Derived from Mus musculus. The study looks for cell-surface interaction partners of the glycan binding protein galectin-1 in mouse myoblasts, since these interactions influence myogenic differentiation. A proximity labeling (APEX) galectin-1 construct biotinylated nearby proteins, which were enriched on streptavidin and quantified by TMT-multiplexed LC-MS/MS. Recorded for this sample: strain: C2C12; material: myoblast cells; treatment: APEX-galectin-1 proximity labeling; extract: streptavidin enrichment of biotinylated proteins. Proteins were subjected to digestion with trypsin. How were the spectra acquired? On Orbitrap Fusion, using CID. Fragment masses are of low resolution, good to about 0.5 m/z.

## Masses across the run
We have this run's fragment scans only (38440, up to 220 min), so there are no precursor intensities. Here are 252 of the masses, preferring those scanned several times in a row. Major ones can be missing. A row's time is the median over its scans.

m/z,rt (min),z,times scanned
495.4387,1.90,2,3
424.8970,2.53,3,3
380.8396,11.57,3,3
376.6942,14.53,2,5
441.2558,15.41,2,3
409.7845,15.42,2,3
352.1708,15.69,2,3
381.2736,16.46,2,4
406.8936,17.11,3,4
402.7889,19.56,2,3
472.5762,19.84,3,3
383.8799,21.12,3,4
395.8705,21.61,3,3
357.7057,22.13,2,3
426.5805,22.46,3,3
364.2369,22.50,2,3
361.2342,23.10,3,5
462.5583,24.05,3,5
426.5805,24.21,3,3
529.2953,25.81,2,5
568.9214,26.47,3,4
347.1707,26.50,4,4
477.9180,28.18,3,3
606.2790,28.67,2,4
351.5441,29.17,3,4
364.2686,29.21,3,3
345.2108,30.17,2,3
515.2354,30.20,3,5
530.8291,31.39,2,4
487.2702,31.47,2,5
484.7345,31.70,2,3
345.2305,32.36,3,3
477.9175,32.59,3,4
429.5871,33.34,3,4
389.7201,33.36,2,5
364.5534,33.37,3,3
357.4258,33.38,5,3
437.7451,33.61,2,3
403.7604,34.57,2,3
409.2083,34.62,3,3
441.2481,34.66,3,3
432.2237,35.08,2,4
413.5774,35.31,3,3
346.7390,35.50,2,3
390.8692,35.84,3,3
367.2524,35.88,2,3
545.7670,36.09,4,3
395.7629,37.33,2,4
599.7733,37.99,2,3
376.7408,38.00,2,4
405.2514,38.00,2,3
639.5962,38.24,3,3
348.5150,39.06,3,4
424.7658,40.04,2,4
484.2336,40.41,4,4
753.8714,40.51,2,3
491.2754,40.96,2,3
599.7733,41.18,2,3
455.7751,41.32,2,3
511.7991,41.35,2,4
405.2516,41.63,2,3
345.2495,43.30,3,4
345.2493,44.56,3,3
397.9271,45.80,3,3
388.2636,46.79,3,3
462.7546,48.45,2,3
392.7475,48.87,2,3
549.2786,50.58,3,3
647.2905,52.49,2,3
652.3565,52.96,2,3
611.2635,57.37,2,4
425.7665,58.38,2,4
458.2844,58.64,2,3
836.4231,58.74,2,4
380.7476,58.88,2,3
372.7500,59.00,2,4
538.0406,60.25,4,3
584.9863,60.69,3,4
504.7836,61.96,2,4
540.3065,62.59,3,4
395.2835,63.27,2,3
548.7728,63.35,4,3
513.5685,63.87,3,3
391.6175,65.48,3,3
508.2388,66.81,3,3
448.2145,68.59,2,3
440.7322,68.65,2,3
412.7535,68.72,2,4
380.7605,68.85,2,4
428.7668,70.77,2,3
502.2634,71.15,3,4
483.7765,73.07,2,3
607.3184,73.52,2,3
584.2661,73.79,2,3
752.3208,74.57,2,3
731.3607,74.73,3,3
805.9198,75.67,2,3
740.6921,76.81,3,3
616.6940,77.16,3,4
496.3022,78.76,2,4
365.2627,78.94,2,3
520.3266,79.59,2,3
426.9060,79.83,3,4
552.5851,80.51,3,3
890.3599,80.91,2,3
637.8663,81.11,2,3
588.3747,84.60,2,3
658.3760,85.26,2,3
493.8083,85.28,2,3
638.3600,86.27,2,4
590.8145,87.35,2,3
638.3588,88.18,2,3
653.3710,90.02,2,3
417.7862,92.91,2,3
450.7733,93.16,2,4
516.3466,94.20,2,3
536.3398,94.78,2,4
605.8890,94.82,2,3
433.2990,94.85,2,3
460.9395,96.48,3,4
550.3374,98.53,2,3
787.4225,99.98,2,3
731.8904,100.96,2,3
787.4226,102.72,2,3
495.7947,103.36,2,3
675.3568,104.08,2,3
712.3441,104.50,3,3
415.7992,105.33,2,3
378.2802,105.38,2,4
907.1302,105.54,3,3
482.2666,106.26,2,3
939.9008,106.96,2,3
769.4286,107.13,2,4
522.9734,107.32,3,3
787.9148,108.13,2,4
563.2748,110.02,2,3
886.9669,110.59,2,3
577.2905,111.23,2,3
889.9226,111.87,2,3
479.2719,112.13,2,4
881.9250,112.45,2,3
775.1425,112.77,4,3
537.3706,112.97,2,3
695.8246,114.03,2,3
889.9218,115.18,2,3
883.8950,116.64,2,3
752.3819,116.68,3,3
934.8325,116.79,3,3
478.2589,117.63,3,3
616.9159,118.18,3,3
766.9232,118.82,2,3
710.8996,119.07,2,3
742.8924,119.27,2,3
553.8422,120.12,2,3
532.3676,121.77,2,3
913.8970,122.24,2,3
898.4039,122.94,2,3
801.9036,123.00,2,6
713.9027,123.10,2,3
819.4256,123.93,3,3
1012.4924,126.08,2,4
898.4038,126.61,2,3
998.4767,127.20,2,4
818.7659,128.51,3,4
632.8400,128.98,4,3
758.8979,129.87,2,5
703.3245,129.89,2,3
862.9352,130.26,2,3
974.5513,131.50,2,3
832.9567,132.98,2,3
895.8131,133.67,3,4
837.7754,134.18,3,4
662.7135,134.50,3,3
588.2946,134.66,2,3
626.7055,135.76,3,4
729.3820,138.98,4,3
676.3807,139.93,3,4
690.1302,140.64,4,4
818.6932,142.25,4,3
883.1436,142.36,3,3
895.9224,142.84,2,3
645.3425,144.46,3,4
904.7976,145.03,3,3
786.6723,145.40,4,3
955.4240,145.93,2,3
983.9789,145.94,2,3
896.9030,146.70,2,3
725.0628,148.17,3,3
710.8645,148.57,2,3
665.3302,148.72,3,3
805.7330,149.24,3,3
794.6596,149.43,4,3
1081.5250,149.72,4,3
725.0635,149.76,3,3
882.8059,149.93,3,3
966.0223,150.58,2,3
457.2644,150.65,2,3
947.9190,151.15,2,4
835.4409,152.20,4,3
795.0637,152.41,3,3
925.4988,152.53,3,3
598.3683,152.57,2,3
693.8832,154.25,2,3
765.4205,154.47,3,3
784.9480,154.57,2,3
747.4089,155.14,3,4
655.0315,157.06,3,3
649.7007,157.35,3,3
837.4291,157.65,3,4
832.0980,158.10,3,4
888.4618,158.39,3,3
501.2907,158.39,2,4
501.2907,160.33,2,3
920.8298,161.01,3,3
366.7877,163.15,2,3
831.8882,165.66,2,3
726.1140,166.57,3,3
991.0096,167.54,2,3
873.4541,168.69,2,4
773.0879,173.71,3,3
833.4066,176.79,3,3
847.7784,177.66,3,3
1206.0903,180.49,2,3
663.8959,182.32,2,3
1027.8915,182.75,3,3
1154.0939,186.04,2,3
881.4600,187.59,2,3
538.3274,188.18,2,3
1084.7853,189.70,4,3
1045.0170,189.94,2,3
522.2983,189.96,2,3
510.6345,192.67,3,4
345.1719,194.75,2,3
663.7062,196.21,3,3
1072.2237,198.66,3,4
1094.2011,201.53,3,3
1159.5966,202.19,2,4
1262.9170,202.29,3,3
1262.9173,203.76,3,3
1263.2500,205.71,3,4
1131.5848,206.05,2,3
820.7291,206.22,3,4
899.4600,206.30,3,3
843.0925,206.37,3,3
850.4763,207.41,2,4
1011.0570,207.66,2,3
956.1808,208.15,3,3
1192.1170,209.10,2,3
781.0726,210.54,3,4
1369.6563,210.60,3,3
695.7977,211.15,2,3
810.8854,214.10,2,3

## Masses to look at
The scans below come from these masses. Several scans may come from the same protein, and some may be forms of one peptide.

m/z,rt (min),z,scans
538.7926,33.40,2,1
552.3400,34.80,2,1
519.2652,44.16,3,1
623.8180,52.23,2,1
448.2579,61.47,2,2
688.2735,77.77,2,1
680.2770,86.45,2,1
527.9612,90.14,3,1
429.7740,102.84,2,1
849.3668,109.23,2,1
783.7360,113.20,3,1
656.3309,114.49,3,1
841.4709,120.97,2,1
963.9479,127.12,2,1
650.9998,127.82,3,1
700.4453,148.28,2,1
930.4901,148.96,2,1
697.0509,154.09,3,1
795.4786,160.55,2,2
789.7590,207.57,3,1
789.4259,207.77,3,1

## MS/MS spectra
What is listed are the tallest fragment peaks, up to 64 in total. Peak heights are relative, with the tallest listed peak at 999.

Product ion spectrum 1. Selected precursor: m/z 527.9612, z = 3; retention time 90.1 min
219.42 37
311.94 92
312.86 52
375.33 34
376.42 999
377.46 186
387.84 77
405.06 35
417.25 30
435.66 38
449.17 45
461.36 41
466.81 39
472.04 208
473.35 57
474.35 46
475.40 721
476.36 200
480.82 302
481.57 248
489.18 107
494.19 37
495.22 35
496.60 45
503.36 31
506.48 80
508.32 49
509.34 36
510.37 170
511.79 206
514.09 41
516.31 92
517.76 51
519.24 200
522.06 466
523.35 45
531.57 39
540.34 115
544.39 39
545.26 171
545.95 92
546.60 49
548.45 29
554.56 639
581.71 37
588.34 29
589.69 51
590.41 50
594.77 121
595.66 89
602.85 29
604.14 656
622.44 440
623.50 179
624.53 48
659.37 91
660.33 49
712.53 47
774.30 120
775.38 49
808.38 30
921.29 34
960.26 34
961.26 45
Rank 1: WK[TMT6plex]DDGEFVK[TMT6plex]
Assignment confidence: very likely
Fragment assignments:
219.42 37 n/a
311.94 92 y3^2
312.86 52 n/a
375.33 34 n/a
376.42 999 y4^2 or y1
377.46 186 n/a
387.84 77 b4^2
405.06 35 n/a
417.25 30 n/a
435.66 38 n/a
449.17 45 n/a
461.36 41 n/a
466.81 39 n/a
472.04 208 n/a
473.35 57 n/a
474.35 46 n/a
475.40 721 y2
476.36 200 y2 M+1
480.82 302 b6^2
481.57 248 n/a
489.18 107 n/a
494.19 37 n/a
495.22 35 n/a
496.60 45 n/a
503.36 31 n/a
506.48 80 n/a
508.32 49 n/a
509.34 36 n/a
510.37 170 n/a
511.79 206 n/a
514.09 41 n/a
516.31 92 a2
517.76 51 n/a
519.24 200 n/a
522.06 466 precursor-H2O^3
523.35 45 n/a
531.57 39 n/a
540.34 115 n/a
544.39 39 b2
545.26 171 b7-H2O^2
545.95 92 n/a
546.60 49 n/a
548.45 29 n/a
554.56 639 b7^2
581.71 37 n/a
588.34 29 n/a
589.69 51 n/a
590.41 50 n/a
594.77 121 b8-H2O^2
595.66 89 n/a
602.85 29 n/a
604.14 656 b8^2
622.44 440 y3
623.50 179 y3 M+1
624.53 48 n/a
659.37 91 b3
660.33 49 b3 M+1
712.53 47 n/a
774.30 120 b4
775.38 49 b4 M+1
808.38 30 n/a
921.29 34 n/a
960.26 34 n/a
961.26 45 n/a

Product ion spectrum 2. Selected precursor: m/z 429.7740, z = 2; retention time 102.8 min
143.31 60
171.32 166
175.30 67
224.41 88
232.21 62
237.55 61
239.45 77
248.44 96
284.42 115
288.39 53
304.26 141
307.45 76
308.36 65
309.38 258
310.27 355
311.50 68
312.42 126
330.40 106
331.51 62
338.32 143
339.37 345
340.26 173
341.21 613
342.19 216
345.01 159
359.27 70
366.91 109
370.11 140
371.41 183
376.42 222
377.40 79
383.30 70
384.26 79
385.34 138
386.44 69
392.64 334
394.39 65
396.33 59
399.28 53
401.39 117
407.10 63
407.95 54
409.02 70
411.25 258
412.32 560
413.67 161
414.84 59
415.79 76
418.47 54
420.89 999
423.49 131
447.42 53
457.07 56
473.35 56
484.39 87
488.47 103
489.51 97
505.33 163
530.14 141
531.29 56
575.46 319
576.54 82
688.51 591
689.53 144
Rank 1: VALSSLLR
Assignment confidence: near certain
Fragment assignments:
143.31 60 a2
171.32 166 b2
175.30 67 y1
224.41 88 n/a
232.21 62 n/a
237.55 61 n/a
239.45 77 n/a
248.44 96 n/a
284.42 115 b3
288.39 53 n/a
304.26 141 n/a
307.45 76 n/a
308.36 65 n/a
309.38 258 n/a
310.27 355 n/a
311.50 68 n/a
312.42 126 n/a
330.40 106 n/a
331.51 62 n/a
338.32 143 n/a
339.37 345 n/a
340.26 173 n/a
341.21 613 n/a
342.19 216 n/a
345.01 159 y6^2
359.27 70 n/a
366.91 109 n/a
370.11 140 n/a
371.41 183 b4
376.42 222 n/a
377.40 79 n/a
383.30 70 y3-H2O
384.26 79 n/a
385.34 138 n/a
386.44 69 n/a
392.64 334 n/a
394.39 65 n/a
396.33 59 n/a
399.28 53 n/a
401.39 117 y3
407.10 63 n/a
407.95 54 n/a
409.02 70 n/a
411.25 258 n/a
412.32 560 n/a
413.67 161 n/a
414.84 59 n/a
415.79 76 n/a
418.47 54 n/a
420.89 999 precursor-H2O^2
423.49 131 n/a
447.42 53 n/a
457.07 56 n/a
473.35 56 n/a
484.39 87 n/a
488.47 103 y4
489.51 97 n/a
505.33 163 n/a
530.14 141 n/a
531.29 56 n/a
575.46 319 y5
576.54 82 y5 M+1
688.51 591 y6
689.53 144 y6 M+1

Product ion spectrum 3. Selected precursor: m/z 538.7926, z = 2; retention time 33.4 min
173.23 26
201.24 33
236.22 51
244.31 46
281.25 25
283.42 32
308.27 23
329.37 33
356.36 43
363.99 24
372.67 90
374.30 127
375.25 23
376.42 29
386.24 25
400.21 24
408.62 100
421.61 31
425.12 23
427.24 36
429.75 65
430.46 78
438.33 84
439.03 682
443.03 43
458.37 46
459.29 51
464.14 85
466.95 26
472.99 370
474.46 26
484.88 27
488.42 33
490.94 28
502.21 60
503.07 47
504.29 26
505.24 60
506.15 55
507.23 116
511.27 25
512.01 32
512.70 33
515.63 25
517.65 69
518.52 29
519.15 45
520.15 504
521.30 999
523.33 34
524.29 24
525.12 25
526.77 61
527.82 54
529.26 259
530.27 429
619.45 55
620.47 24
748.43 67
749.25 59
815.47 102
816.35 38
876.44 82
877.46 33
Rank 1: TVQEK[TMT6plex]EN
Assignment confidence: very likely
Fragment assignments:
173.23 26 a2
201.24 33 b2
236.22 51 n/a
244.31 46 n/a
281.25 25 n/a
283.42 32 n/a
308.27 23 n/a
329.37 33 n/a
356.36 43 n/a
363.99 24 n/a
372.67 90 n/a
374.30 127 n/a
375.25 23 n/a
376.42 29 n/a
386.24 25 n/a
400.21 24 n/a
408.62 100 b5^2
421.61 31 n/a
425.12 23 n/a
427.24 36 n/a
429.75 65 n/a
430.46 78 n/a
438.33 84 n/a
439.03 682 y5^2
443.03 43 n/a
458.37 46 b4
459.29 51 n/a
464.14 85 n/a
466.95 26 n/a
472.99 370 b6^2
474.46 26 n/a
484.88 27 n/a
488.42 33 n/a
490.94 28 n/a
502.21 60 n/a
503.07 47 n/a
504.29 26 n/a
505.24 60 n/a
506.15 55 n/a
507.23 116 n/a
511.27 25 n/a
512.01 32 n/a
512.70 33 n/a
515.63 25 n/a
517.65 69 n/a
518.52 29 n/a
519.15 45 n/a
520.15 504 n/a
521.30 999 n/a
523.33 34 n/a
524.29 24 n/a
525.12 25 n/a
526.77 61 n/a
527.82 54 n/a
529.26 259 n/a
530.27 429 precursor-H2O^2
619.45 55 y3
620.47 24 y3 M+1
748.43 67 y4
749.25 59 n/a
815.47 102 b5
816.35 38 b5 M+1
876.44 82 y5
877.46 33 y5 M+1

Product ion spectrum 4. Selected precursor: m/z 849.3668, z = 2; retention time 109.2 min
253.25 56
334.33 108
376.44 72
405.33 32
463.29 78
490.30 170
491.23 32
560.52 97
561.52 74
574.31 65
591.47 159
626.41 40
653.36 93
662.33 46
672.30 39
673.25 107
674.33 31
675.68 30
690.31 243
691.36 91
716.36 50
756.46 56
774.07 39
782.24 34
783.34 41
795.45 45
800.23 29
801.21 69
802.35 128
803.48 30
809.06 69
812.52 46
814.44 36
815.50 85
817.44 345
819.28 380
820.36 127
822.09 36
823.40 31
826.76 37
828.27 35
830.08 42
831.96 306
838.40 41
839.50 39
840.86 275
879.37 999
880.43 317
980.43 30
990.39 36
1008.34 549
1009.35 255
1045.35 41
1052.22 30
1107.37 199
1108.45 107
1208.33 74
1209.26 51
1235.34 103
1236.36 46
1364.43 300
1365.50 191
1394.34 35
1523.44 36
Rank 1: WM[Oxidation]EQVEPEYWER
Assignment confidence: near certain
Fragment assignments:
253.25 56 n/a
334.33 108 b2
376.44 72 n/a
405.33 32 n/a
463.29 78 b3
490.30 170 y3
491.23 32 y3 M+1
560.52 97 n/a
561.52 74 n/a
574.31 65 b4-NH3
591.47 159 b4
626.41 40 n/a
653.36 93 y4
662.33 46 a5
672.30 39 b5-H2O
673.25 107 b5-NH3
674.33 31 b5-NH3 M+1
675.68 30 n/a
690.31 243 b5
691.36 91 b5 M+1
716.36 50 n/a
756.46 56 y11^2
774.07 39 n/a
782.24 34 y5
783.34 41 n/a
795.45 45 n/a
800.23 29 n/a
801.21 69 b6-H2O
802.35 128 b6-NH3
803.48 30 b6-NH3 M+1
809.06 69 n/a
812.52 46 n/a
814.44 36 n/a
815.50 85 n/a
817.44 345 n/a
819.28 380 b6
820.36 127 b6 M+1
822.09 36 n/a
823.40 31 n/a
826.76 37 n/a
828.27 35 n/a
830.08 42 n/a
831.96 306 n/a
838.40 41 n/a
839.50 39 n/a
840.86 275 n/a
879.37 999 y6
880.43 317 y6 M+1
980.43 30 n/a
990.39 36 y7-H2O
1008.34 549 y7
1009.35 255 y7 M+1
1045.35 41 b8
1052.22 30 n/a
1107.37 199 y8
1108.45 107 y8 M+1
1208.33 74 b9
1209.26 51 b9 M+1
1235.34 103 y9
1236.36 46 y9 M+1
1364.43 300 y10
1365.50 191 y10 M+1
1394.34 35 n/a
1523.44 36 b11

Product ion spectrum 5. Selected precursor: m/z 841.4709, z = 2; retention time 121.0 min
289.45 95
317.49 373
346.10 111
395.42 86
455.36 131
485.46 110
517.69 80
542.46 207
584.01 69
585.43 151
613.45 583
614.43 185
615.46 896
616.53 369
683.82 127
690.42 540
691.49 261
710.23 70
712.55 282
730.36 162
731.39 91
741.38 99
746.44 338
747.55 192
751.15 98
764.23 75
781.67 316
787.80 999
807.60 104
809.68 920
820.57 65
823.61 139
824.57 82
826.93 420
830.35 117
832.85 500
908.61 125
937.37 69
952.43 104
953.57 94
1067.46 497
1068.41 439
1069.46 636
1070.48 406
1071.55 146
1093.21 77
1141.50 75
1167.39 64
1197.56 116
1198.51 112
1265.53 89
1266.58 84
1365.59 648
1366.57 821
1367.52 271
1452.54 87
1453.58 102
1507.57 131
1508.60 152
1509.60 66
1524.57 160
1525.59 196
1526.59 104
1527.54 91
Rank 1: [TMT6plex]-SPAGAPLEDVVIER
Assignment confidence: near certain
Fragment assignments:
289.45 95 n/a
317.49 373 b1
346.10 111 n/a
395.42 86 n/a
455.36 131 n/a
485.46 110 b3
517.69 80 n/a
542.46 207 b4
584.01 69 n/a
585.43 151 a5
613.45 583 b5
614.43 185 b5 M+1
615.46 896 y5
616.53 369 y5 M+1
683.82 127 n/a
690.42 540 n/a
691.49 261 n/a
710.23 70 b6
712.55 282 y6-H2O
730.36 162 y6
731.39 91 y6 M+1
741.38 99 n/a
746.44 338 n/a
747.55 192 n/a
751.15 98 n/a
764.23 75 n/a
781.67 316 n/a
787.80 999 n/a
807.60 104 n/a
809.68 920 n/a
820.57 65 n/a
823.61 139 b7
824.57 82 b7 M+1
826.93 420 n/a
830.35 117 n/a
832.85 500 precursor-H2O^2
908.61 125 n/a
937.37 69 n/a
952.43 104 b8
953.57 94 n/a
1067.46 497 b9
1068.41 439 n/a
1069.46 636 y9
1070.48 406 y9 M+1
1071.55 146 n/a
1093.21 77 n/a
1141.50 75 n/a
1167.39 64 n/a
1197.56 116 y11
1198.51 112 n/a
1265.53 89 b11
1266.58 84 b11 M+1
1365.59 648 y13
1366.57 821 n/a
1367.52 271 n/a
1452.54 87 n/a
1453.58 102 n/a
1507.57 131 n/a
1508.60 152 n/a
1509.60 66 n/a
1524.57 160 n/a
1525.59 196 n/a
1526.59 104 n/a
1527.54 91 n/a

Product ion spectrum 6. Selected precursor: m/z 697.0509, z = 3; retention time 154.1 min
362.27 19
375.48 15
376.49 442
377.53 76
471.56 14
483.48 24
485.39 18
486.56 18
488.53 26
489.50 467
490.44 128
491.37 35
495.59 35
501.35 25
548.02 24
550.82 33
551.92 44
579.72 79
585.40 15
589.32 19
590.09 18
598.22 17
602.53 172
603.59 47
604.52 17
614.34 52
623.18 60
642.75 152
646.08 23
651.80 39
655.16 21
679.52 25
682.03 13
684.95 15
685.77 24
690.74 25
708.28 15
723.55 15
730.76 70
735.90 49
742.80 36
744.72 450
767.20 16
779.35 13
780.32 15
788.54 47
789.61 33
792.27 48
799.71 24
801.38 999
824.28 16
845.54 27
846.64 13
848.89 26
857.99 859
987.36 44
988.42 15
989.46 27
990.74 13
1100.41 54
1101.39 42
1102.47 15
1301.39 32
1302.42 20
Rank 1: [TMT6plex]-GGTYDTYIGSGWLIK[TMT6plex]
Assignment confidence: near certain
Fragment assignments:
362.27 19 n/a
375.48 15 n/a
376.49 442 y1
377.53 76 y1 M+1
471.56 14 n/a
483.48 24 n/a
485.39 18 n/a
486.56 18 n/a
488.53 26 n/a
489.50 467 y2
490.44 128 y2 M+1
491.37 35 n/a
495.59 35 y7^2
501.35 25 n/a
548.02 24 n/a
550.82 33 b8^2
551.92 44 y8^2
579.72 79 n/a
585.40 15 n/a
589.32 19 n/a
590.09 18 n/a
598.22 17 n/a
602.53 172 y3
603.59 47 y3 M+1
604.52 17 n/a
614.34 52 n/a
623.18 60 n/a
642.75 152 b11-H2O^2 or b11-NH3^2
646.08 23 n/a
651.80 39 n/a
655.16 21 n/a
679.52 25 n/a
682.03 13 n/a
684.95 15 n/a
685.77 24 n/a
690.74 25 n/a
708.28 15 n/a
723.55 15 n/a
730.76 70 n/a
735.90 49 n/a
742.80 36 n/a
744.72 450 b12^2
767.20 16 n/a
779.35 13 n/a
780.32 15 n/a
788.54 47 y4
789.61 33 n/a
792.27 48 n/a
799.71 24 n/a
801.38 999 b13^2
824.28 16 n/a
845.54 27 y5
846.64 13 y5 M+1
848.89 26 n/a
857.99 859 n/a
987.36 44 b7
988.42 15 b7 M+1
989.46 27 y7
990.74 13 n/a
1100.41 54 b8
1101.39 42 b8 M+1
1102.47 15 n/a
1301.39 32 n/a
1302.42 20 n/a

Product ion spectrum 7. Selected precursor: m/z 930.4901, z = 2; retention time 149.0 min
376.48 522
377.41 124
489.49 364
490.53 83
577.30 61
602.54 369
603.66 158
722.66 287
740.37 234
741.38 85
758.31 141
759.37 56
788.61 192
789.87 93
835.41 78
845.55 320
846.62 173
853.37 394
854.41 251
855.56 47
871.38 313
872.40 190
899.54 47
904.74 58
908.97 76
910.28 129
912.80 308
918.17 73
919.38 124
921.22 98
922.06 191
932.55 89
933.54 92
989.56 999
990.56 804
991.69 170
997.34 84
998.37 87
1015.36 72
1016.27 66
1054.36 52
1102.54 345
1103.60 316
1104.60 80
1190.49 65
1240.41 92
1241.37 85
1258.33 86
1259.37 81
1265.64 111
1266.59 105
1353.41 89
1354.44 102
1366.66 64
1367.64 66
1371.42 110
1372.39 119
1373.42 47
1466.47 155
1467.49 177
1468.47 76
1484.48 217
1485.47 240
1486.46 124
Relative to scan 6, the neutral mass is about 229.17 Da lighter. The peaks in common include scan 6's y1, y2, y3, y4, y5 and y7. Moved by the same mass: scan 6's b7 to 758.31, b8 to 871.38.
Rank 1: GGTYDTYIGSGWLIK[TMT6plex]
Assignment confidence: near certain
Fragment assignments:
376.48 522 y1
377.41 124 y1 M+1
489.49 364 y2
490.53 83 y2 M+1
577.30 61 b6-H2O
602.54 369 y3
603.66 158 y3 M+1
722.66 287 n/a
740.37 234 b7-H2O
741.38 85 b7-H2O M+1
758.31 141 b7
759.37 56 b7 M+1
788.61 192 y4
789.87 93 n/a
835.41 78 n/a
845.55 320 y5
846.62 173 y5 M+1
853.37 394 b8-H2O
854.41 251 b8-H2O M+1
855.56 47 n/a
871.38 313 b8
872.40 190 b8 M+1
899.54 47 n/a
904.74 58 n/a
908.97 76 n/a
910.28 129 b9-H2O
912.80 308 n/a
918.17 73 n/a
919.38 124 n/a
921.22 98 n/a
922.06 191 n/a
932.55 89 y6
933.54 92 n/a
989.56 999 y7
990.56 804 y7 M+1
991.69 170 n/a
997.34 84 b10-H2O
998.37 87 n/a
1015.36 72 b10
1016.27 66 n/a
1054.36 52 b11-H2O
1102.54 345 y8
1103.60 316 n/a
1104.60 80 n/a
1190.49 65 n/a
1240.41 92 b12-H2O
1241.37 85 b12-H2O M+1
1258.33 86 n/a
1259.37 81 n/a
1265.64 111 y9
1266.59 105 y9 M+1
1353.41 89 n/a
1354.44 102 n/a
1366.66 64 y10
1367.64 66 y10 M+1
1371.42 110 n/a
1372.39 119 n/a
1373.42 47 n/a
1466.47 155 n/a
1467.49 177 n/a
1468.47 76 n/a
1484.48 217 n/a
1485.47 240 n/a
1486.46 124 n/a

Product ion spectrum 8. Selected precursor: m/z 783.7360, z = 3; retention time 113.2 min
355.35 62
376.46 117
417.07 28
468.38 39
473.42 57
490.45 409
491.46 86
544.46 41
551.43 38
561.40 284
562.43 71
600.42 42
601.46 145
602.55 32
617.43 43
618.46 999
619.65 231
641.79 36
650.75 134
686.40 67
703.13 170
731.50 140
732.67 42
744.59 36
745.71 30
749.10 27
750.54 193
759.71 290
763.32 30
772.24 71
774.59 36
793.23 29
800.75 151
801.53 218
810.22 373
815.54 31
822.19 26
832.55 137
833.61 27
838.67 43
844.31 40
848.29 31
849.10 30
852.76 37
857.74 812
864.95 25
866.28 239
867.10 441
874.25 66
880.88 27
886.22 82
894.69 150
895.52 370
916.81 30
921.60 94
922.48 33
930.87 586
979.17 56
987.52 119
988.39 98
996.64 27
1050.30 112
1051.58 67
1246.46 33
Rank 1: LFSSHDYEAPQEITLGANK[TMT6plex]
Assignment confidence: near certain
Fragment assignments:
355.35 62 n/a
376.46 117 y1
417.07 28 n/a
468.38 39 n/a
473.42 57 n/a
490.45 409 y2
491.46 86 y2 M+1
544.46 41 n/a
551.43 38 n/a
561.40 284 y3
562.43 71 y3 M+1
600.42 42 y4-H2O
601.46 145 y4-NH3
602.55 32 y4-NH3 M+1
617.43 43 n/a
618.46 999 y4
619.65 231 y4 M+1
641.79 36 n/a
650.75 134 y10^2
686.40 67 n/a
703.13 170 b12^2
731.50 140 y5
732.67 42 y5 M+1
744.59 36 n/a
745.71 30 n/a
749.10 27 n/a
750.54 193 y12^2 or b13-H2O^2
759.71 290 b13^2
763.32 30 n/a
772.24 71 n/a
774.59 36 n/a
793.23 29 n/a
800.75 151 n/a
801.53 218 n/a
810.22 373 b14^2
815.54 31 y6-NH3
822.19 26 n/a
832.55 137 y6
833.61 27 y6 M+1
838.67 43 n/a
844.31 40 n/a
848.29 31 n/a
849.10 30 n/a
852.76 37 n/a
857.74 812 b15-H2O^2
864.95 25 n/a
866.28 239 b15^2
867.10 441 n/a
874.25 66 n/a
880.88 27 n/a
886.22 82 b16-H2O^2
894.69 150 n/a
895.52 370 n/a
916.81 30 n/a
921.60 94 b17-H2O^2
922.48 33 n/a
930.87 586 b17^2
979.17 56 n/a
987.52 119 b18^2
988.39 98 n/a
996.64 27 n/a
1050.30 112 n/a
1051.58 67 n/a
1246.46 33 n/a

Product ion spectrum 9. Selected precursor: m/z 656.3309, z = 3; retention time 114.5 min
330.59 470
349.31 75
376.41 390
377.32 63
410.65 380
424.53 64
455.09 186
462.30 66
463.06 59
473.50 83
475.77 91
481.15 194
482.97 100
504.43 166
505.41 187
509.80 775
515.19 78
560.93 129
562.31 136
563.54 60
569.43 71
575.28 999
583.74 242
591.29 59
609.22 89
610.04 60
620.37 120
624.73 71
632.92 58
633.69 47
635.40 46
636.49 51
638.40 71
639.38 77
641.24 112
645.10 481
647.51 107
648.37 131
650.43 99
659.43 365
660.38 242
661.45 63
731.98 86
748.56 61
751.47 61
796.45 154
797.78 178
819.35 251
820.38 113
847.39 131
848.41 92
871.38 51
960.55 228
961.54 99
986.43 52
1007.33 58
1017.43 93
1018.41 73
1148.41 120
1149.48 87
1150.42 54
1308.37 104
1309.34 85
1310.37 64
Rank 1: [TMT6plex]-GM[Oxidation]DQGLLGMC[Carbamidomethyl]PGEK[TMT6plex]
Assignment confidence: near certain
Fragment assignments:
330.59 470 y4^2
349.31 75 n/a
376.41 390 y1
377.32 63 y1 M+1
410.65 380 y5^2
424.53 64 n/a
455.09 186 n/a
462.30 66 n/a
463.06 59 n/a
473.50 83 n/a
475.77 91 y6^2
481.15 194 b7^2
482.97 100 n/a
504.43 166 y7^2
505.41 187 y2
509.80 775 n/a
515.19 78 n/a
560.93 129 y8^2
562.31 136 y3
563.54 60 n/a
569.43 71 n/a
575.28 999 b9^2
583.74 242 n/a
591.29 59 n/a
609.22 89 n/a
610.04 60 n/a
620.37 120 n/a
624.73 71 n/a
632.92 58 n/a
633.69 47 n/a
635.40 46 n/a
636.49 51 n/a
638.40 71 n/a
639.38 77 n/a
641.24 112 n/a
645.10 481 n/a
647.51 107 n/a
648.37 131 n/a
650.43 99 precursor-H2O^3
659.43 365 y4
660.38 242 n/a
661.45 63 n/a
731.98 86 b12^2
748.56 61 n/a
751.47 61 n/a
796.45 154 b13^2
797.78 178 n/a
819.35 251 y5
820.38 113 y5 M+1
847.39 131 b6
848.41 92 b6 M+1
871.38 51 n/a
960.55 228 b7
961.54 99 b7 M+1
986.43 52 n/a
1007.33 58 y7
1017.43 93 b8
1018.41 73 b8 M+1
1148.41 120 b9
1149.48 87 b9 M+1
1150.42 54 n/a
1308.37 104 n/a
1309.34 85 n/a
1310.37 64 n/a

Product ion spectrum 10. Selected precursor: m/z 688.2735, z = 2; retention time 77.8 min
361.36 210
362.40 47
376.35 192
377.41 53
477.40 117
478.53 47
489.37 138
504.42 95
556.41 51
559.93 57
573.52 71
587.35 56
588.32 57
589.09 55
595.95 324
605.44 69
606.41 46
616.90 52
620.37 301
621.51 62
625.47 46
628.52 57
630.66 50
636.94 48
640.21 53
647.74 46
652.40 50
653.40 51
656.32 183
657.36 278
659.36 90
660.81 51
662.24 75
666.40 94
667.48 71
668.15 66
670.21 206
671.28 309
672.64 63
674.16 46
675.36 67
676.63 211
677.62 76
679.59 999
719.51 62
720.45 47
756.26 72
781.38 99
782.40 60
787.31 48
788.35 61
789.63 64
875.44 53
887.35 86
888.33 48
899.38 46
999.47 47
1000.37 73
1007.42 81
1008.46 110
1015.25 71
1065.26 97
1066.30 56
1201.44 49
Rank 1: M[Oxidation]YGC[Carbamidomethyl]EVGSDWR
Assignment confidence: near certain
Fragment assignments:
361.36 210 y2
362.40 47 y2 M+1
376.35 192 n/a
377.41 53 n/a
477.40 117 n/a
478.53 47 n/a
489.37 138 n/a
504.42 95 n/a
556.41 51 n/a
559.93 57 n/a
573.52 71 n/a
587.35 56 n/a
588.32 57 n/a
589.09 55 n/a
595.95 324 n/a
605.44 69 n/a
606.41 46 n/a
616.90 52 n/a
620.37 301 y5
621.51 62 y5 M+1
625.47 46 n/a
628.52 57 n/a
630.66 50 n/a
636.94 48 n/a
640.21 53 n/a
647.74 46 n/a
652.40 50 n/a
653.40 51 n/a
656.32 183 n/a
657.36 278 b5
659.36 90 n/a
660.81 51 n/a
662.24 75 n/a
666.40 94 n/a
667.48 71 n/a
668.15 66 n/a
670.21 206 n/a
671.28 309 n/a
672.64 63 n/a
674.16 46 n/a
675.36 67 n/a
676.63 211 n/a
677.62 76 n/a
679.59 999 precursor-H2O^2
719.51 62 y6
720.45 47 n/a
756.26 72 b6
781.38 99 n/a
782.40 60 n/a
787.31 48 n/a
788.35 61 n/a
789.63 64 n/a
875.44 53 n/a
887.35 86 n/a
888.33 48 n/a
899.38 46 n/a
999.47 47 n/a
1000.37 73 n/a
1007.42 81 n/a
1008.46 110 y8
1015.25 71 n/a
1065.26 97 y9
1066.30 56 y9 M+1
1201.44 49 b10

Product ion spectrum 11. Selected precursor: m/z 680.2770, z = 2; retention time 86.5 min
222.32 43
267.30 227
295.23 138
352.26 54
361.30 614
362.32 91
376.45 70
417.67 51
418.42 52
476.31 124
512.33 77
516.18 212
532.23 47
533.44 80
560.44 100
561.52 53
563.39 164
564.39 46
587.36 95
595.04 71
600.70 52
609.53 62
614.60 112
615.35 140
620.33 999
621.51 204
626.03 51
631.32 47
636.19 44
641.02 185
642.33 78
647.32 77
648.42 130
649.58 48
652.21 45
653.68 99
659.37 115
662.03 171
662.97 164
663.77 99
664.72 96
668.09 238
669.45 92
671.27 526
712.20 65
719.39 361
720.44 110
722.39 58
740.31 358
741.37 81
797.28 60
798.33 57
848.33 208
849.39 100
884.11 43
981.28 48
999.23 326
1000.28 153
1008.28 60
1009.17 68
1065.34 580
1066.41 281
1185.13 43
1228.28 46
Compared with scan 10, this peptide measures about 15.99 Da lighter. Recurring here: scan 10's y2, y5, y6, y8 and y9. Shifted by that mass: scan 10's b5 to 641.02, b6 to 740.31.
Rank 1: MYGC[Carbamidomethyl]EVGSDWR
Assignment confidence: near certain
Fragment assignments:
222.32 43 n/a
267.30 227 a2
295.23 138 b2
352.26 54 b3
361.30 614 y2
362.32 91 y2 M+1
376.45 70 n/a
417.67 51 n/a
418.42 52 n/a
476.31 124 y3
512.33 77 b4
516.18 212 n/a
532.23 47 n/a
533.44 80 y9^2
560.44 100 n/a
561.52 53 n/a
563.39 164 y4
564.39 46 y4 M+1
587.36 95 n/a
595.04 71 n/a
600.70 52 n/a
609.53 62 n/a
614.60 112 n/a
615.35 140 n/a
620.33 999 y5
621.51 204 y5 M+1
626.03 51 n/a
631.32 47 n/a
636.19 44 n/a
641.02 185 b5
642.33 78 n/a
647.32 77 n/a
648.42 130 n/a
649.58 48 n/a
652.21 45 n/a
653.68 99 n/a
659.37 115 n/a
662.03 171 n/a
662.97 164 n/a
663.77 99 n/a
664.72 96 n/a
668.09 238 n/a
669.45 92 n/a
671.27 526 precursor-H2O^2
712.20 65 n/a
719.39 361 y6
720.44 110 y6 M+1
722.39 58 b6-H2O
740.31 358 b6
741.37 81 b6 M+1
797.28 60 b7
798.33 57 n/a
848.33 208 y7
849.39 100 y7 M+1
884.11 43 n/a
981.28 48 b9-H2O
999.23 326 b9
1000.28 153 b9 M+1
1008.28 60 y8
1009.17 68 n/a
1065.34 580 y9
1066.41 281 y9 M+1
1185.13 43 n/a
1228.28 46 n/a

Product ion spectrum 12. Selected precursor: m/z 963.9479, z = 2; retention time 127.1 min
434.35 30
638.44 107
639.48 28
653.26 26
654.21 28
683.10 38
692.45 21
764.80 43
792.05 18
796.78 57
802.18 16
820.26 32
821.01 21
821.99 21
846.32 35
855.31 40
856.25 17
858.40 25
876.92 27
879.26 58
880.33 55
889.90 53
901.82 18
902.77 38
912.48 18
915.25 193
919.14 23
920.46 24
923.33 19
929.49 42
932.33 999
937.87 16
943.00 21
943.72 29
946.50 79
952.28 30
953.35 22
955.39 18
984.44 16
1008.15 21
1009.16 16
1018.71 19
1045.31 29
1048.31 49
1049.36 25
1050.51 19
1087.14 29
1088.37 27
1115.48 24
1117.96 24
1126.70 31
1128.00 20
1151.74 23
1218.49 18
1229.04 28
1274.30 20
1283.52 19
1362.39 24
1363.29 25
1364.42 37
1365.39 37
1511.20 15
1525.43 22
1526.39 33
Against scan 4, the neutral mass is about 229.16 Da heavier. The peaks in common include that scan's y4, y6 and y10. Shifted by that mass: scan 4's b4 to 820.26, b5 to 919.14, b6 to 1048.31, b8 to 1274.30.
Rank 1: [TMT6plex]-WM[Oxidation]EQVEPEYWER
Assignment confidence: very likely
Fragment assignments:
434.35 30 n/a
638.44 107 n/a
639.48 28 n/a
653.26 26 y4
654.21 28 n/a
683.10 38 n/a
692.45 21 n/a
764.80 43 n/a
792.05 18 n/a
796.78 57 n/a
802.18 16 n/a
820.26 32 b4
821.01 21 n/a
821.99 21 n/a
846.32 35 n/a
855.31 40 n/a
856.25 17 n/a
858.40 25 n/a
876.92 27 n/a
879.26 58 y6
880.33 55 n/a
889.90 53 n/a
901.82 18 n/a
902.77 38 n/a
912.48 18 n/a
915.25 193 n/a
919.14 23 b5
920.46 24 n/a
923.33 19 n/a
929.49 42 n/a
932.33 999 n/a
937.87 16 n/a
943.00 21 n/a
943.72 29 n/a
946.50 79 n/a
952.28 30 n/a
953.35 22 n/a
955.39 18 n/a
984.44 16 n/a
1008.15 21 n/a
1009.16 16 n/a
1018.71 19 n/a
1045.31 29 n/a
1048.31 49 b6
1049.36 25 b6 M+1
1050.51 19 n/a
1087.14 29 n/a
1088.37 27 n/a
1115.48 24 n/a
1117.96 24 n/a
1126.70 31 n/a
1128.00 20 n/a
1151.74 23 n/a
1218.49 18 n/a
1229.04 28 n/a
1274.30 20 b8
1283.52 19 n/a
1362.39 24 n/a
1363.29 25 n/a
1364.42 37 y10
1365.39 37 y10 M+1
1511.20 15 n/a
1525.43 22 n/a
1526.39 33 n/a

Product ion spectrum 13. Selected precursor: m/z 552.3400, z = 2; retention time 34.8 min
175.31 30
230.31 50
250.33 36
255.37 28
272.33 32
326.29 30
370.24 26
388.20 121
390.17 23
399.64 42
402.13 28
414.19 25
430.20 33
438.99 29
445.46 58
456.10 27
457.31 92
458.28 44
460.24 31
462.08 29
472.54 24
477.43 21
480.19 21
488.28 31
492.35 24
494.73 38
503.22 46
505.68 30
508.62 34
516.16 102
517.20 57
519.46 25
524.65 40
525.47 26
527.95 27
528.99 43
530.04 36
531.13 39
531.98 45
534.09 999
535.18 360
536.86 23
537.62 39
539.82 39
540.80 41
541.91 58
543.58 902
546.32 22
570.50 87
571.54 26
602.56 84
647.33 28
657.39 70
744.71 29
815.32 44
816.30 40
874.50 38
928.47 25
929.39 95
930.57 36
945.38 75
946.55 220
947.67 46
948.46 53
Rank 1: K[TMT6plex]VISSANR
Assignment confidence: likely
Fragment assignments:
175.31 30 n/a
230.31 50 n/a
250.33 36 n/a
255.37 28 n/a
272.33 32 n/a
326.29 30 n/a
370.24 26 n/a
388.20 121 n/a
390.17 23 n/a
399.64 42 n/a
402.13 28 n/a
414.19 25 n/a
430.20 33 y4-NH3
438.99 29 n/a
445.46 58 n/a
456.10 27 n/a
457.31 92 b2
458.28 44 n/a
460.24 31 n/a
462.08 29 n/a
472.54 24 n/a
477.43 21 n/a
480.19 21 n/a
488.28 31 n/a
492.35 24 n/a
494.73 38 n/a
503.22 46 n/a
505.68 30 n/a
508.62 34 n/a
516.16 102 y5-H2O
517.20 57 n/a
519.46 25 n/a
524.65 40 n/a
525.47 26 n/a
527.95 27 n/a
528.99 43 n/a
530.04 36 n/a
531.13 39 n/a
531.98 45 n/a
534.09 999 y5
535.18 360 y5 M+1
536.86 23 n/a
537.62 39 n/a
539.82 39 n/a
540.80 41 n/a
541.91 58 n/a
543.58 902 precursor-H2O^2
546.32 22 n/a
570.50 87 b3
571.54 26 b3 M+1
602.56 84 n/a
647.33 28 y6
657.39 70 b4
744.71 29 n/a
815.32 44 b6
816.30 40 n/a
874.50 38 n/a
928.47 25 n/a
929.39 95 b7
930.57 36 b7 M+1
945.38 75 n/a
946.55 220 n/a
947.67 46 n/a
948.46 53 n/a

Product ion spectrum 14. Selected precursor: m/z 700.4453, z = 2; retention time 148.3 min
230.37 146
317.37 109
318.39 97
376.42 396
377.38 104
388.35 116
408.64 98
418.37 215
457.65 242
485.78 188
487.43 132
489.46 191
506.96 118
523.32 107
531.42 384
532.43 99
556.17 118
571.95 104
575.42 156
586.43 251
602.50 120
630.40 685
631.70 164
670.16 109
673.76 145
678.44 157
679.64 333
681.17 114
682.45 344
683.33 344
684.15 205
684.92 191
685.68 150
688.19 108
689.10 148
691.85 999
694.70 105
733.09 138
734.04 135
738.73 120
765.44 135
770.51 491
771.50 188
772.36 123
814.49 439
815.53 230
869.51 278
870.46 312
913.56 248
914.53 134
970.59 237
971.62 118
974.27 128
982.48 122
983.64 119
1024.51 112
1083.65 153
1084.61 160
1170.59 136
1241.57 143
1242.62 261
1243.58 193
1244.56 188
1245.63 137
Rank 1: [TMT6plex]-STLVAIVVGVGR
Assignment confidence: near certain
Fragment assignments:
230.37 146 n/a
317.37 109 b1
318.39 97 n/a
376.42 396 n/a
377.38 104 n/a
388.35 116 y4
408.64 98 n/a
418.37 215 b2
457.65 242 n/a
485.78 188 n/a
487.43 132 y5
489.46 191 n/a
506.96 118 n/a
523.32 107 n/a
531.42 384 b3
532.43 99 b3 M+1
556.17 118 n/a
571.95 104 n/a
575.42 156 n/a
586.43 251 y6
602.50 120 a4
630.40 685 b4
631.70 164 n/a
670.16 109 n/a
673.76 145 n/a
678.44 157 n/a
679.64 333 n/a
681.17 114 n/a
682.45 344 y7-NH3
683.33 344 b5-H2O
684.15 205 n/a
684.92 191 n/a
685.68 150 n/a
688.19 108 n/a
689.10 148 n/a
691.85 999 precursor-H2O^2
694.70 105 n/a
733.09 138 n/a
734.04 135 n/a
738.73 120 n/a
765.44 135 n/a
770.51 491 y8
771.50 188 y8 M+1
772.36 123 n/a
814.49 439 b6
815.53 230 b6 M+1
869.51 278 y9
870.46 312 n/a
913.56 248 b7
914.53 134 b7 M+1
970.59 237 n/a
971.62 118 n/a
974.27 128 n/a
982.48 122 y10
983.64 119 n/a
1024.51 112 n/a
1083.65 153 y11
1084.61 160 n/a
1170.59 136 n/a
1241.57 143 n/a
1242.62 261 n/a
1243.58 193 n/a
1244.56 188 n/a
1245.63 137 n/a

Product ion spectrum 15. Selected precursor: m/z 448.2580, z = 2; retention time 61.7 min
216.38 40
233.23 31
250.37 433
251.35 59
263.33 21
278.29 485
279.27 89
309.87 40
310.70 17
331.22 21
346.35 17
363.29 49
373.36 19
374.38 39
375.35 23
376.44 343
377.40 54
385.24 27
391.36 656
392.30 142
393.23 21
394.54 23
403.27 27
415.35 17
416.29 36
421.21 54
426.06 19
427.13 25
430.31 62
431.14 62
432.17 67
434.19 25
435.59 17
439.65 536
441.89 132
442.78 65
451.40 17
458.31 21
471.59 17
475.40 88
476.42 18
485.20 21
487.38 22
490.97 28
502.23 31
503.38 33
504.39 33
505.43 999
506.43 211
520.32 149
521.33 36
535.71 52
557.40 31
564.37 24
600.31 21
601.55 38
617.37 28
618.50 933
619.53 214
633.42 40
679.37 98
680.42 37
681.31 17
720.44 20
Rank 1: no confident match

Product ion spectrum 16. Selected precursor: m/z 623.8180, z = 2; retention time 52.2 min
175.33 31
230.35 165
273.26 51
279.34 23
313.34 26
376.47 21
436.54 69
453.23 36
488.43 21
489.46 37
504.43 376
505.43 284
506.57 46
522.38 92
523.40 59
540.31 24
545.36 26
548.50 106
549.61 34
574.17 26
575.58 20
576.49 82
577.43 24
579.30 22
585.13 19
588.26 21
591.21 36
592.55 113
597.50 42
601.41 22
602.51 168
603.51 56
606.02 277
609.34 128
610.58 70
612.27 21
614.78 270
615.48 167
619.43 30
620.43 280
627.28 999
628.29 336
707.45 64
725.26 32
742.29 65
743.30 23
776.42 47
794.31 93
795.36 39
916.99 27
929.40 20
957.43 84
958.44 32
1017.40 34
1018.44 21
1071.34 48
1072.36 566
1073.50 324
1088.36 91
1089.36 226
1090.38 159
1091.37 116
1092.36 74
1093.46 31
Rank 1: K[TMT6plex]FDSSYDR
Assignment confidence: very likely
Fragment assignments:
175.33 31 n/a
230.35 165 n/a
273.26 51 n/a
279.34 23 n/a
313.34 26 n/a
376.47 21 n/a
436.54 69 n/a
453.23 36 y3
488.43 21 b2-NH3
489.46 37 n/a
504.43 376 n/a
505.43 284 n/a
506.57 46 n/a
522.38 92 n/a
523.40 59 n/a
540.31 24 y4
545.36 26 n/a
548.50 106 n/a
549.61 34 n/a
574.17 26 n/a
575.58 20 n/a
576.49 82 n/a
577.43 24 n/a
579.30 22 n/a
585.13 19 n/a
588.26 21 n/a
591.21 36 n/a
592.55 113 a3
597.50 42 n/a
601.41 22 n/a
602.51 168 b3-H2O
603.51 56 n/a
606.02 277 n/a
609.34 128 y5-H2O
610.58 70 n/a
612.27 21 n/a
614.78 270 precursor-H2O^2
615.48 167 n/a
619.43 30 n/a
620.43 280 b3
627.28 999 y5
628.29 336 y5 M+1
707.45 64 b4
725.26 32 y6-NH3
742.29 65 y6
743.30 23 y6 M+1
776.42 47 b5-H2O
794.31 93 b5
795.36 39 b5 M+1
916.99 27 n/a
929.40 20 a6
957.43 84 b6
958.44 32 b6 M+1
1017.40 34 n/a
1018.44 21 n/a
1071.34 48 n/a
1072.36 566 b7
1073.50 324 b7 M+1
1088.36 91 n/a
1089.36 226 n/a
1090.38 159 n/a
1091.37 116 n/a
1092.36 74 n/a
1093.46 31 n/a

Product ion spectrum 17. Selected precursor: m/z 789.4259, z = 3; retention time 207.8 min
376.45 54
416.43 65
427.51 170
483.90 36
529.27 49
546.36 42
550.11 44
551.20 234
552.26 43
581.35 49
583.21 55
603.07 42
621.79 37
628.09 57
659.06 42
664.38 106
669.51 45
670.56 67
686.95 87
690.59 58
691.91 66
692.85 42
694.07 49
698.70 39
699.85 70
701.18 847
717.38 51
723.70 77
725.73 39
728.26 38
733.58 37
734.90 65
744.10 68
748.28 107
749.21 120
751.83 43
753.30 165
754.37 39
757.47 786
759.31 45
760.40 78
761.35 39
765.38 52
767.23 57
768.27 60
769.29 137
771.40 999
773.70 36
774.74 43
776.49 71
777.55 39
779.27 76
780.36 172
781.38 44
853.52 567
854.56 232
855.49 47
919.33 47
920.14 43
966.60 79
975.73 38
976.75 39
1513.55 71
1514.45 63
Rank 1: [TMT6plex]-ELFEEFDNFLPGAVIGIAR
Assignment confidence: very likely
Fragment assignments:
376.45 54 n/a
416.43 65 y4
427.51 170 y9^2
483.90 36 y10^2
529.27 49 y5
546.36 42 n/a
550.11 44 n/a
551.20 234 n/a
552.26 43 n/a
581.35 49 n/a
583.21 55 n/a
603.07 42 n/a
621.79 37 n/a
628.09 57 n/a
659.06 42 n/a
664.38 106 n/a
669.51 45 n/a
670.56 67 n/a
686.95 87 n/a
690.59 58 n/a
691.91 66 n/a
692.85 42 n/a
694.07 49 n/a
698.70 39 n/a
699.85 70 n/a
701.18 847 b9^2
717.38 51 n/a
723.70 77 n/a
725.73 39 n/a
728.26 38 n/a
733.58 37 n/a
734.90 65 n/a
744.10 68 n/a
748.28 107 b4 or b10-H2O^2
749.21 120 n/a
751.83 43 n/a
753.30 165 n/a
754.37 39 n/a
757.47 786 b10^2
759.31 45 n/a
760.40 78 n/a
761.35 39 n/a
765.38 52 n/a
767.23 57 n/a
768.27 60 n/a
769.29 137 n/a
771.40 999 n/a
773.70 36 n/a
774.74 43 n/a
776.49 71 n/a
777.55 39 n/a
779.27 76 n/a
780.36 172 n/a
781.38 44 n/a
853.52 567 y9
854.56 232 y9 M+1
855.49 47 n/a
919.33 47 n/a
920.14 43 n/a
966.60 79 y10
975.73 38 n/a
976.75 39 n/a
1513.55 71 n/a
1514.45 63 n/a

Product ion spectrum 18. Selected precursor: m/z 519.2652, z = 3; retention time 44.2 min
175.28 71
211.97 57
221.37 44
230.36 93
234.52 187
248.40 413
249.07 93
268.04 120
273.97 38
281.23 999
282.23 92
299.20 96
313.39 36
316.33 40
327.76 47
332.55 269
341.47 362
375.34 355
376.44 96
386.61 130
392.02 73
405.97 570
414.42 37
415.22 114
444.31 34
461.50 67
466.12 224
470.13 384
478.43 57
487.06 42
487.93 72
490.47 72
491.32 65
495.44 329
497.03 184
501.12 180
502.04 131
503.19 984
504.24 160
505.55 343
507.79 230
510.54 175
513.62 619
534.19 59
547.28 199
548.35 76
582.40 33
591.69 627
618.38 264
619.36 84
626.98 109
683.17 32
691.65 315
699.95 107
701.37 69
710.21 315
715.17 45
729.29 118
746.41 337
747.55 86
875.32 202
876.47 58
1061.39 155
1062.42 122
Rank 1: HK[TMT6plex]WEQAGDAER
Assignment confidence: near certain
Fragment assignments:
175.28 71 y1
211.97 57 n/a
221.37 44 n/a
230.36 93 n/a
234.52 187 n/a
248.40 413 b2^2
249.07 93 n/a
268.04 120 n/a
273.97 38 n/a
281.23 999 n/a
282.23 92 n/a
299.20 96 n/a
313.39 36 n/a
316.33 40 n/a
327.76 47 n/a
332.55 269 n/a
341.47 362 b3^2
375.34 355 y3
376.44 96 y3 M+1
386.61 130 n/a
392.02 73 n/a
405.97 570 b4^2
414.42 37 n/a
415.22 114 n/a
444.31 34 n/a
461.50 67 n/a
466.12 224 n/a
470.13 384 b5^2
478.43 57 b2-NH3
487.06 42 n/a
487.93 72 n/a
490.47 72 n/a
491.32 65 n/a
495.44 329 b2
497.03 184 n/a
501.12 180 n/a
502.04 131 n/a
503.19 984 n/a
504.24 160 n/a
505.55 343 b6^2
507.79 230 n/a
510.54 175 n/a
513.62 619 precursor-H2O^3
534.19 59 n/a
547.28 199 y5
548.35 76 y5 M+1
582.40 33 b8-H2O^2
591.69 627 b8^2
618.38 264 y6
619.36 84 y6 M+1
626.98 109 b9^2
683.17 32 n/a
691.65 315 b10^2
699.95 107 n/a
701.37 69 n/a
710.21 315 y10^2
715.17 45 n/a
729.29 118 n/a
746.41 337 y7
747.55 86 y7 M+1
875.32 202 y8
876.47 58 y8 M+1
1061.39 155 y9
1062.42 122 y9 M+1

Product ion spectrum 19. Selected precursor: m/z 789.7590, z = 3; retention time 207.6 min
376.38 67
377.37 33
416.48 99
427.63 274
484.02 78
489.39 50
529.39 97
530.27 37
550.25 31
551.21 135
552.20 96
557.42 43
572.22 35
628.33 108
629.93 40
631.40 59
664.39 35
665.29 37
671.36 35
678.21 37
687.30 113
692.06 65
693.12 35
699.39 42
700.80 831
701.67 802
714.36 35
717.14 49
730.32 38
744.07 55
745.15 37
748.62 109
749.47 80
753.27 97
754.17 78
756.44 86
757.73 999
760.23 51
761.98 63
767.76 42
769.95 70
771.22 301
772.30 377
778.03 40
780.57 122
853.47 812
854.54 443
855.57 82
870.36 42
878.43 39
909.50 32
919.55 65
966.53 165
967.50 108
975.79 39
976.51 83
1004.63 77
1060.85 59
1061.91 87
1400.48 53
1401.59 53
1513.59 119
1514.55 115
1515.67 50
Rank 1: [TMT6plex]-ELFEEFDNFLPGAVIGIAR selected as M+1
Assignment confidence: near certain
Fragment assignments:
376.38 67 n/a
377.37 33 n/a
416.48 99 y4
427.63 274 y9^2
484.02 78 y10^2
489.39 50 n/a
529.39 97 y5
530.27 37 y5 M+1
550.25 31 n/a
551.21 135 n/a
552.20 96 n/a
557.42 43 y11^2
572.22 35 n/a
628.33 108 y6
629.93 40 n/a
631.40 59 n/a
664.39 35 n/a
665.29 37 n/a
671.36 35 n/a
678.21 37 n/a
687.30 113 n/a
692.06 65 n/a
693.12 35 n/a
699.39 42 y7
700.80 831 b9^2
701.67 802 n/a
714.36 35 n/a
717.14 49 n/a
730.32 38 b4-H2O
744.07 55 n/a
745.15 37 n/a
748.62 109 b10-H2O^2 or b4
749.47 80 n/a
753.27 97 n/a
754.17 78 n/a
756.44 86 y8
757.73 999 b10^2
760.23 51 n/a
761.98 63 n/a
767.76 42 n/a
769.95 70 n/a
771.22 301 n/a
772.30 377 n/a
778.03 40 n/a
780.57 122 n/a
853.47 812 y9
854.54 443 y9 M+1
855.57 82 n/a
870.36 42 n/a
878.43 39 n/a
909.50 32 n/a
919.55 65 b14^2
966.53 165 y10
967.50 108 y10 M+1
975.79 39 n/a
976.51 83 n/a
1004.63 77 n/a
1060.85 59 n/a
1061.91 87 n/a
1400.48 53 b9
1401.59 53 b9 M+1
1513.59 119 b10
1514.55 115 b10 M+1
1515.67 50 n/a

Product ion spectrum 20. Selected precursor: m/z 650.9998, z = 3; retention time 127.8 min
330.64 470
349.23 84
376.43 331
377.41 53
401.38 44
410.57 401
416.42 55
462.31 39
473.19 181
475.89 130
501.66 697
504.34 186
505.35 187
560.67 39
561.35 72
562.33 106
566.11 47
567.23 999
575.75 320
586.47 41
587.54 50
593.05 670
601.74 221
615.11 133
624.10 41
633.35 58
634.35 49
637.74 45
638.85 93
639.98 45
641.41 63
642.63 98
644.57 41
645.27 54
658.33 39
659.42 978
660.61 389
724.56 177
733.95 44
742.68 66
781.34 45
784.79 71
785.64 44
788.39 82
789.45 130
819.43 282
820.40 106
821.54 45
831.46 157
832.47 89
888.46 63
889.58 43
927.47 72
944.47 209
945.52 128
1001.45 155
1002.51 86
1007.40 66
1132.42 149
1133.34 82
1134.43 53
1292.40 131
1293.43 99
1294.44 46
Relative to scan 9, this peptide measures about 15.99 Da lighter. Shared peaks include scan 9's y1, y2, y3, y4, y5, y6^2, y7 and y7^2. Moved by the same mass, divided by the ion's charge: that scan's b6 to 831.46, b7 to 944.47, b7^2 to 473.19, b8 to 1001.45, b9^2 to 567.23.
Rank 1: [TMT6plex]-GMDQGLLGMC[Carbamidomethyl]PGEK[TMT6plex]
Assignment confidence: near certain
Fragment assignments:
330.64 470 n/a
349.23 84 n/a
376.43 331 y1
377.41 53 y1 M+1
401.38 44 n/a
410.57 401 n/a
416.42 55 n/a
462.31 39 n/a
473.19 181 b7^2
475.89 130 y6^2
501.66 697 b8^2
504.34 186 y7^2
505.35 187 y2
560.67 39 n/a
561.35 72 n/a
562.33 106 y3
566.11 47 n/a
567.23 999 b9^2
575.75 320 n/a
586.47 41 n/a
587.54 50 n/a
593.05 670 n/a
601.74 221 n/a
615.11 133 n/a
624.10 41 n/a
633.35 58 a4
634.35 49 n/a
637.74 45 n/a
638.85 93 n/a
639.98 45 n/a
641.41 63 y4-H2O
642.63 98 n/a
644.57 41 n/a
645.27 54 n/a
658.33 39 n/a
659.42 978 y4
660.61 389 y4 M+1
724.56 177 n/a
733.95 44 n/a
742.68 66 n/a
781.34 45 n/a
784.79 71 n/a
785.64 44 n/a
788.39 82 b13^2
789.45 130 n/a
819.43 282 y5
820.40 106 y5 M+1
821.54 45 n/a
831.46 157 b6
832.47 89 b6 M+1
888.46 63 n/a
889.58 43 n/a
927.47 72 b7-NH3
944.47 209 b7
945.52 128 b7 M+1
1001.45 155 b8
1002.51 86 b8 M+1
1007.40 66 y7
1132.42 149 n/a
1133.34 82 n/a
1134.43 53 n/a
1292.40 131 n/a
1293.43 99 n/a
1294.44 46 n/a

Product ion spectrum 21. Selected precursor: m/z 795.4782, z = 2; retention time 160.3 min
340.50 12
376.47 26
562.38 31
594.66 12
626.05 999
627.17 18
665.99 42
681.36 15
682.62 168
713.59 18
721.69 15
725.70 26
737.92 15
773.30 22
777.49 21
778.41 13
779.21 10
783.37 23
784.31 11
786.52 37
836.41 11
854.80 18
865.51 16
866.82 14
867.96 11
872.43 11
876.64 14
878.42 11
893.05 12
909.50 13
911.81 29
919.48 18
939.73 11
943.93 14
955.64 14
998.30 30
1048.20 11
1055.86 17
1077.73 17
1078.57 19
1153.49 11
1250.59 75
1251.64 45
Rank 1: IIIPPFLAYGEK[TMT6plex]
Assignment confidence: near certain
Fragment assignments:
340.50 12 n/a
376.47 26 y1
562.38 31 y3
594.66 12 n/a
626.05 999 y9^2
627.17 18 n/a
665.99 42 n/a
681.36 15 n/a
682.62 168 y10^2
713.59 18 n/a
721.69 15 n/a
725.70 26 n/a
737.92 15 n/a
773.30 22 n/a
777.49 21 b7-NH3
778.41 13 n/a
779.21 10 n/a
783.37 23 n/a
784.31 11 n/a
786.52 37 precursor-H2O^2
836.41 11 n/a
854.80 18 n/a
865.51 16 n/a
866.82 14 n/a
867.96 11 n/a
872.43 11 n/a
876.64 14 n/a
878.42 11 n/a
893.05 12 n/a
909.50 13 n/a
911.81 29 n/a
919.48 18 n/a
939.73 11 n/a
943.93 14 n/a
955.64 14 n/a
998.30 30 n/a
1048.20 11 n/a
1055.86 17 n/a
1077.73 17 n/a
1078.57 19 n/a
1153.49 11 n/a
1250.59 75 y9
1251.64 45 y9 M+1

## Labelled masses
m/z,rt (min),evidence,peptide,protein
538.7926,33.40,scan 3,TVQEK[TMT6plex]EN,Rpl8
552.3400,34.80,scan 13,K[TMT6plex]VISSANR (uncertain),"Rpl8, if the peptide is right"
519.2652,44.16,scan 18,HK[TMT6plex]WEQAGDAER,H2-K1
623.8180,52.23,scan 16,K[TMT6plex]FDSSYDR,Fkbp10 (or a close relative)
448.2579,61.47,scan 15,not assigned,-
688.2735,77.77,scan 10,M[Oxidation]YGC[Carbamidomethyl]EVGSDWR,H2-K1
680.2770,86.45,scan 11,MYGC[Carbamidomethyl]EVGSDWR,H2-K1
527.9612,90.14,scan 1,WK[TMT6plex]DDGEFVK[TMT6plex],Raet1d (or a close relative)
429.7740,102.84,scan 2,VALSSLLR,Xxylt1
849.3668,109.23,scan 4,WM[Oxidation]EQVEPEYWER,H2-K1
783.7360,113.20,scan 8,LFSSHDYEAPQEITLGANK[TMT6plex],Fkbp10
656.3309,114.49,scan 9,[TMT6plex]-GM[Oxidation]DQGLLGMC[Carbamidomethyl]PGEK[TMT6plex],Fkbp10
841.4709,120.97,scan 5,[TMT6plex]-SPAGAPLEDVVIER,Fkbp10
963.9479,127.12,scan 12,[TMT6plex]-WM[Oxidation]EQVEPEYWER,H2-K1
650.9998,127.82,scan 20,[TMT6plex]-GMDQGLLGMC[Carbamidomethyl]PGEK[TMT6plex],Fkbp10
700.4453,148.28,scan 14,[TMT6plex]-STLVAIVVGVGR,Fkbp10
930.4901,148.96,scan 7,GGTYDTYIGSGWLIK[TMT6plex],Fkbp10
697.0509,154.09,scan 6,[TMT6plex]-GGTYDTYIGSGWLIK[TMT6plex],Fkbp10
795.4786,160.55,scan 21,IIIPPFLAYGEK[TMT6plex],Fkbp10
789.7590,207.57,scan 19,[TMT6plex]-ELFEEFDNFLPGAVIGIAR selected as M+1,Xxylt1
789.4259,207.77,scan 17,[TMT6plex]-ELFEEFDNFLPGAVIGIAR,Xxylt1

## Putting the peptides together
- Scans 2, 17 and 19: 2 peptides of Xyloside xylosyltransferase 1 (Xxylt1, Q3U4G3). These scans cover residues 119-126 and 236-254 of its 392 residues.
- Scans 4, 10, 11, 12 and 18: 3 peptides of H-2 class I histocompatibility antigen, K-K alpha chain (H2-K1, P04223). These scans cover residues 72-83, 119-129 and 166-176 of its 369 residues.
- Scans 5, 6, 7, 8, 9, 14, 16, 20 and 21: 7 peptides of Peptidyl-prolyl cis-trans isomerase FKBP10 (Fkbp10, Q61576). These scans cover residues 34-47, 77-96, 197-225, 228-239 and 415-433 of its 581 residues. 1 of the peptides could also come from a close relative.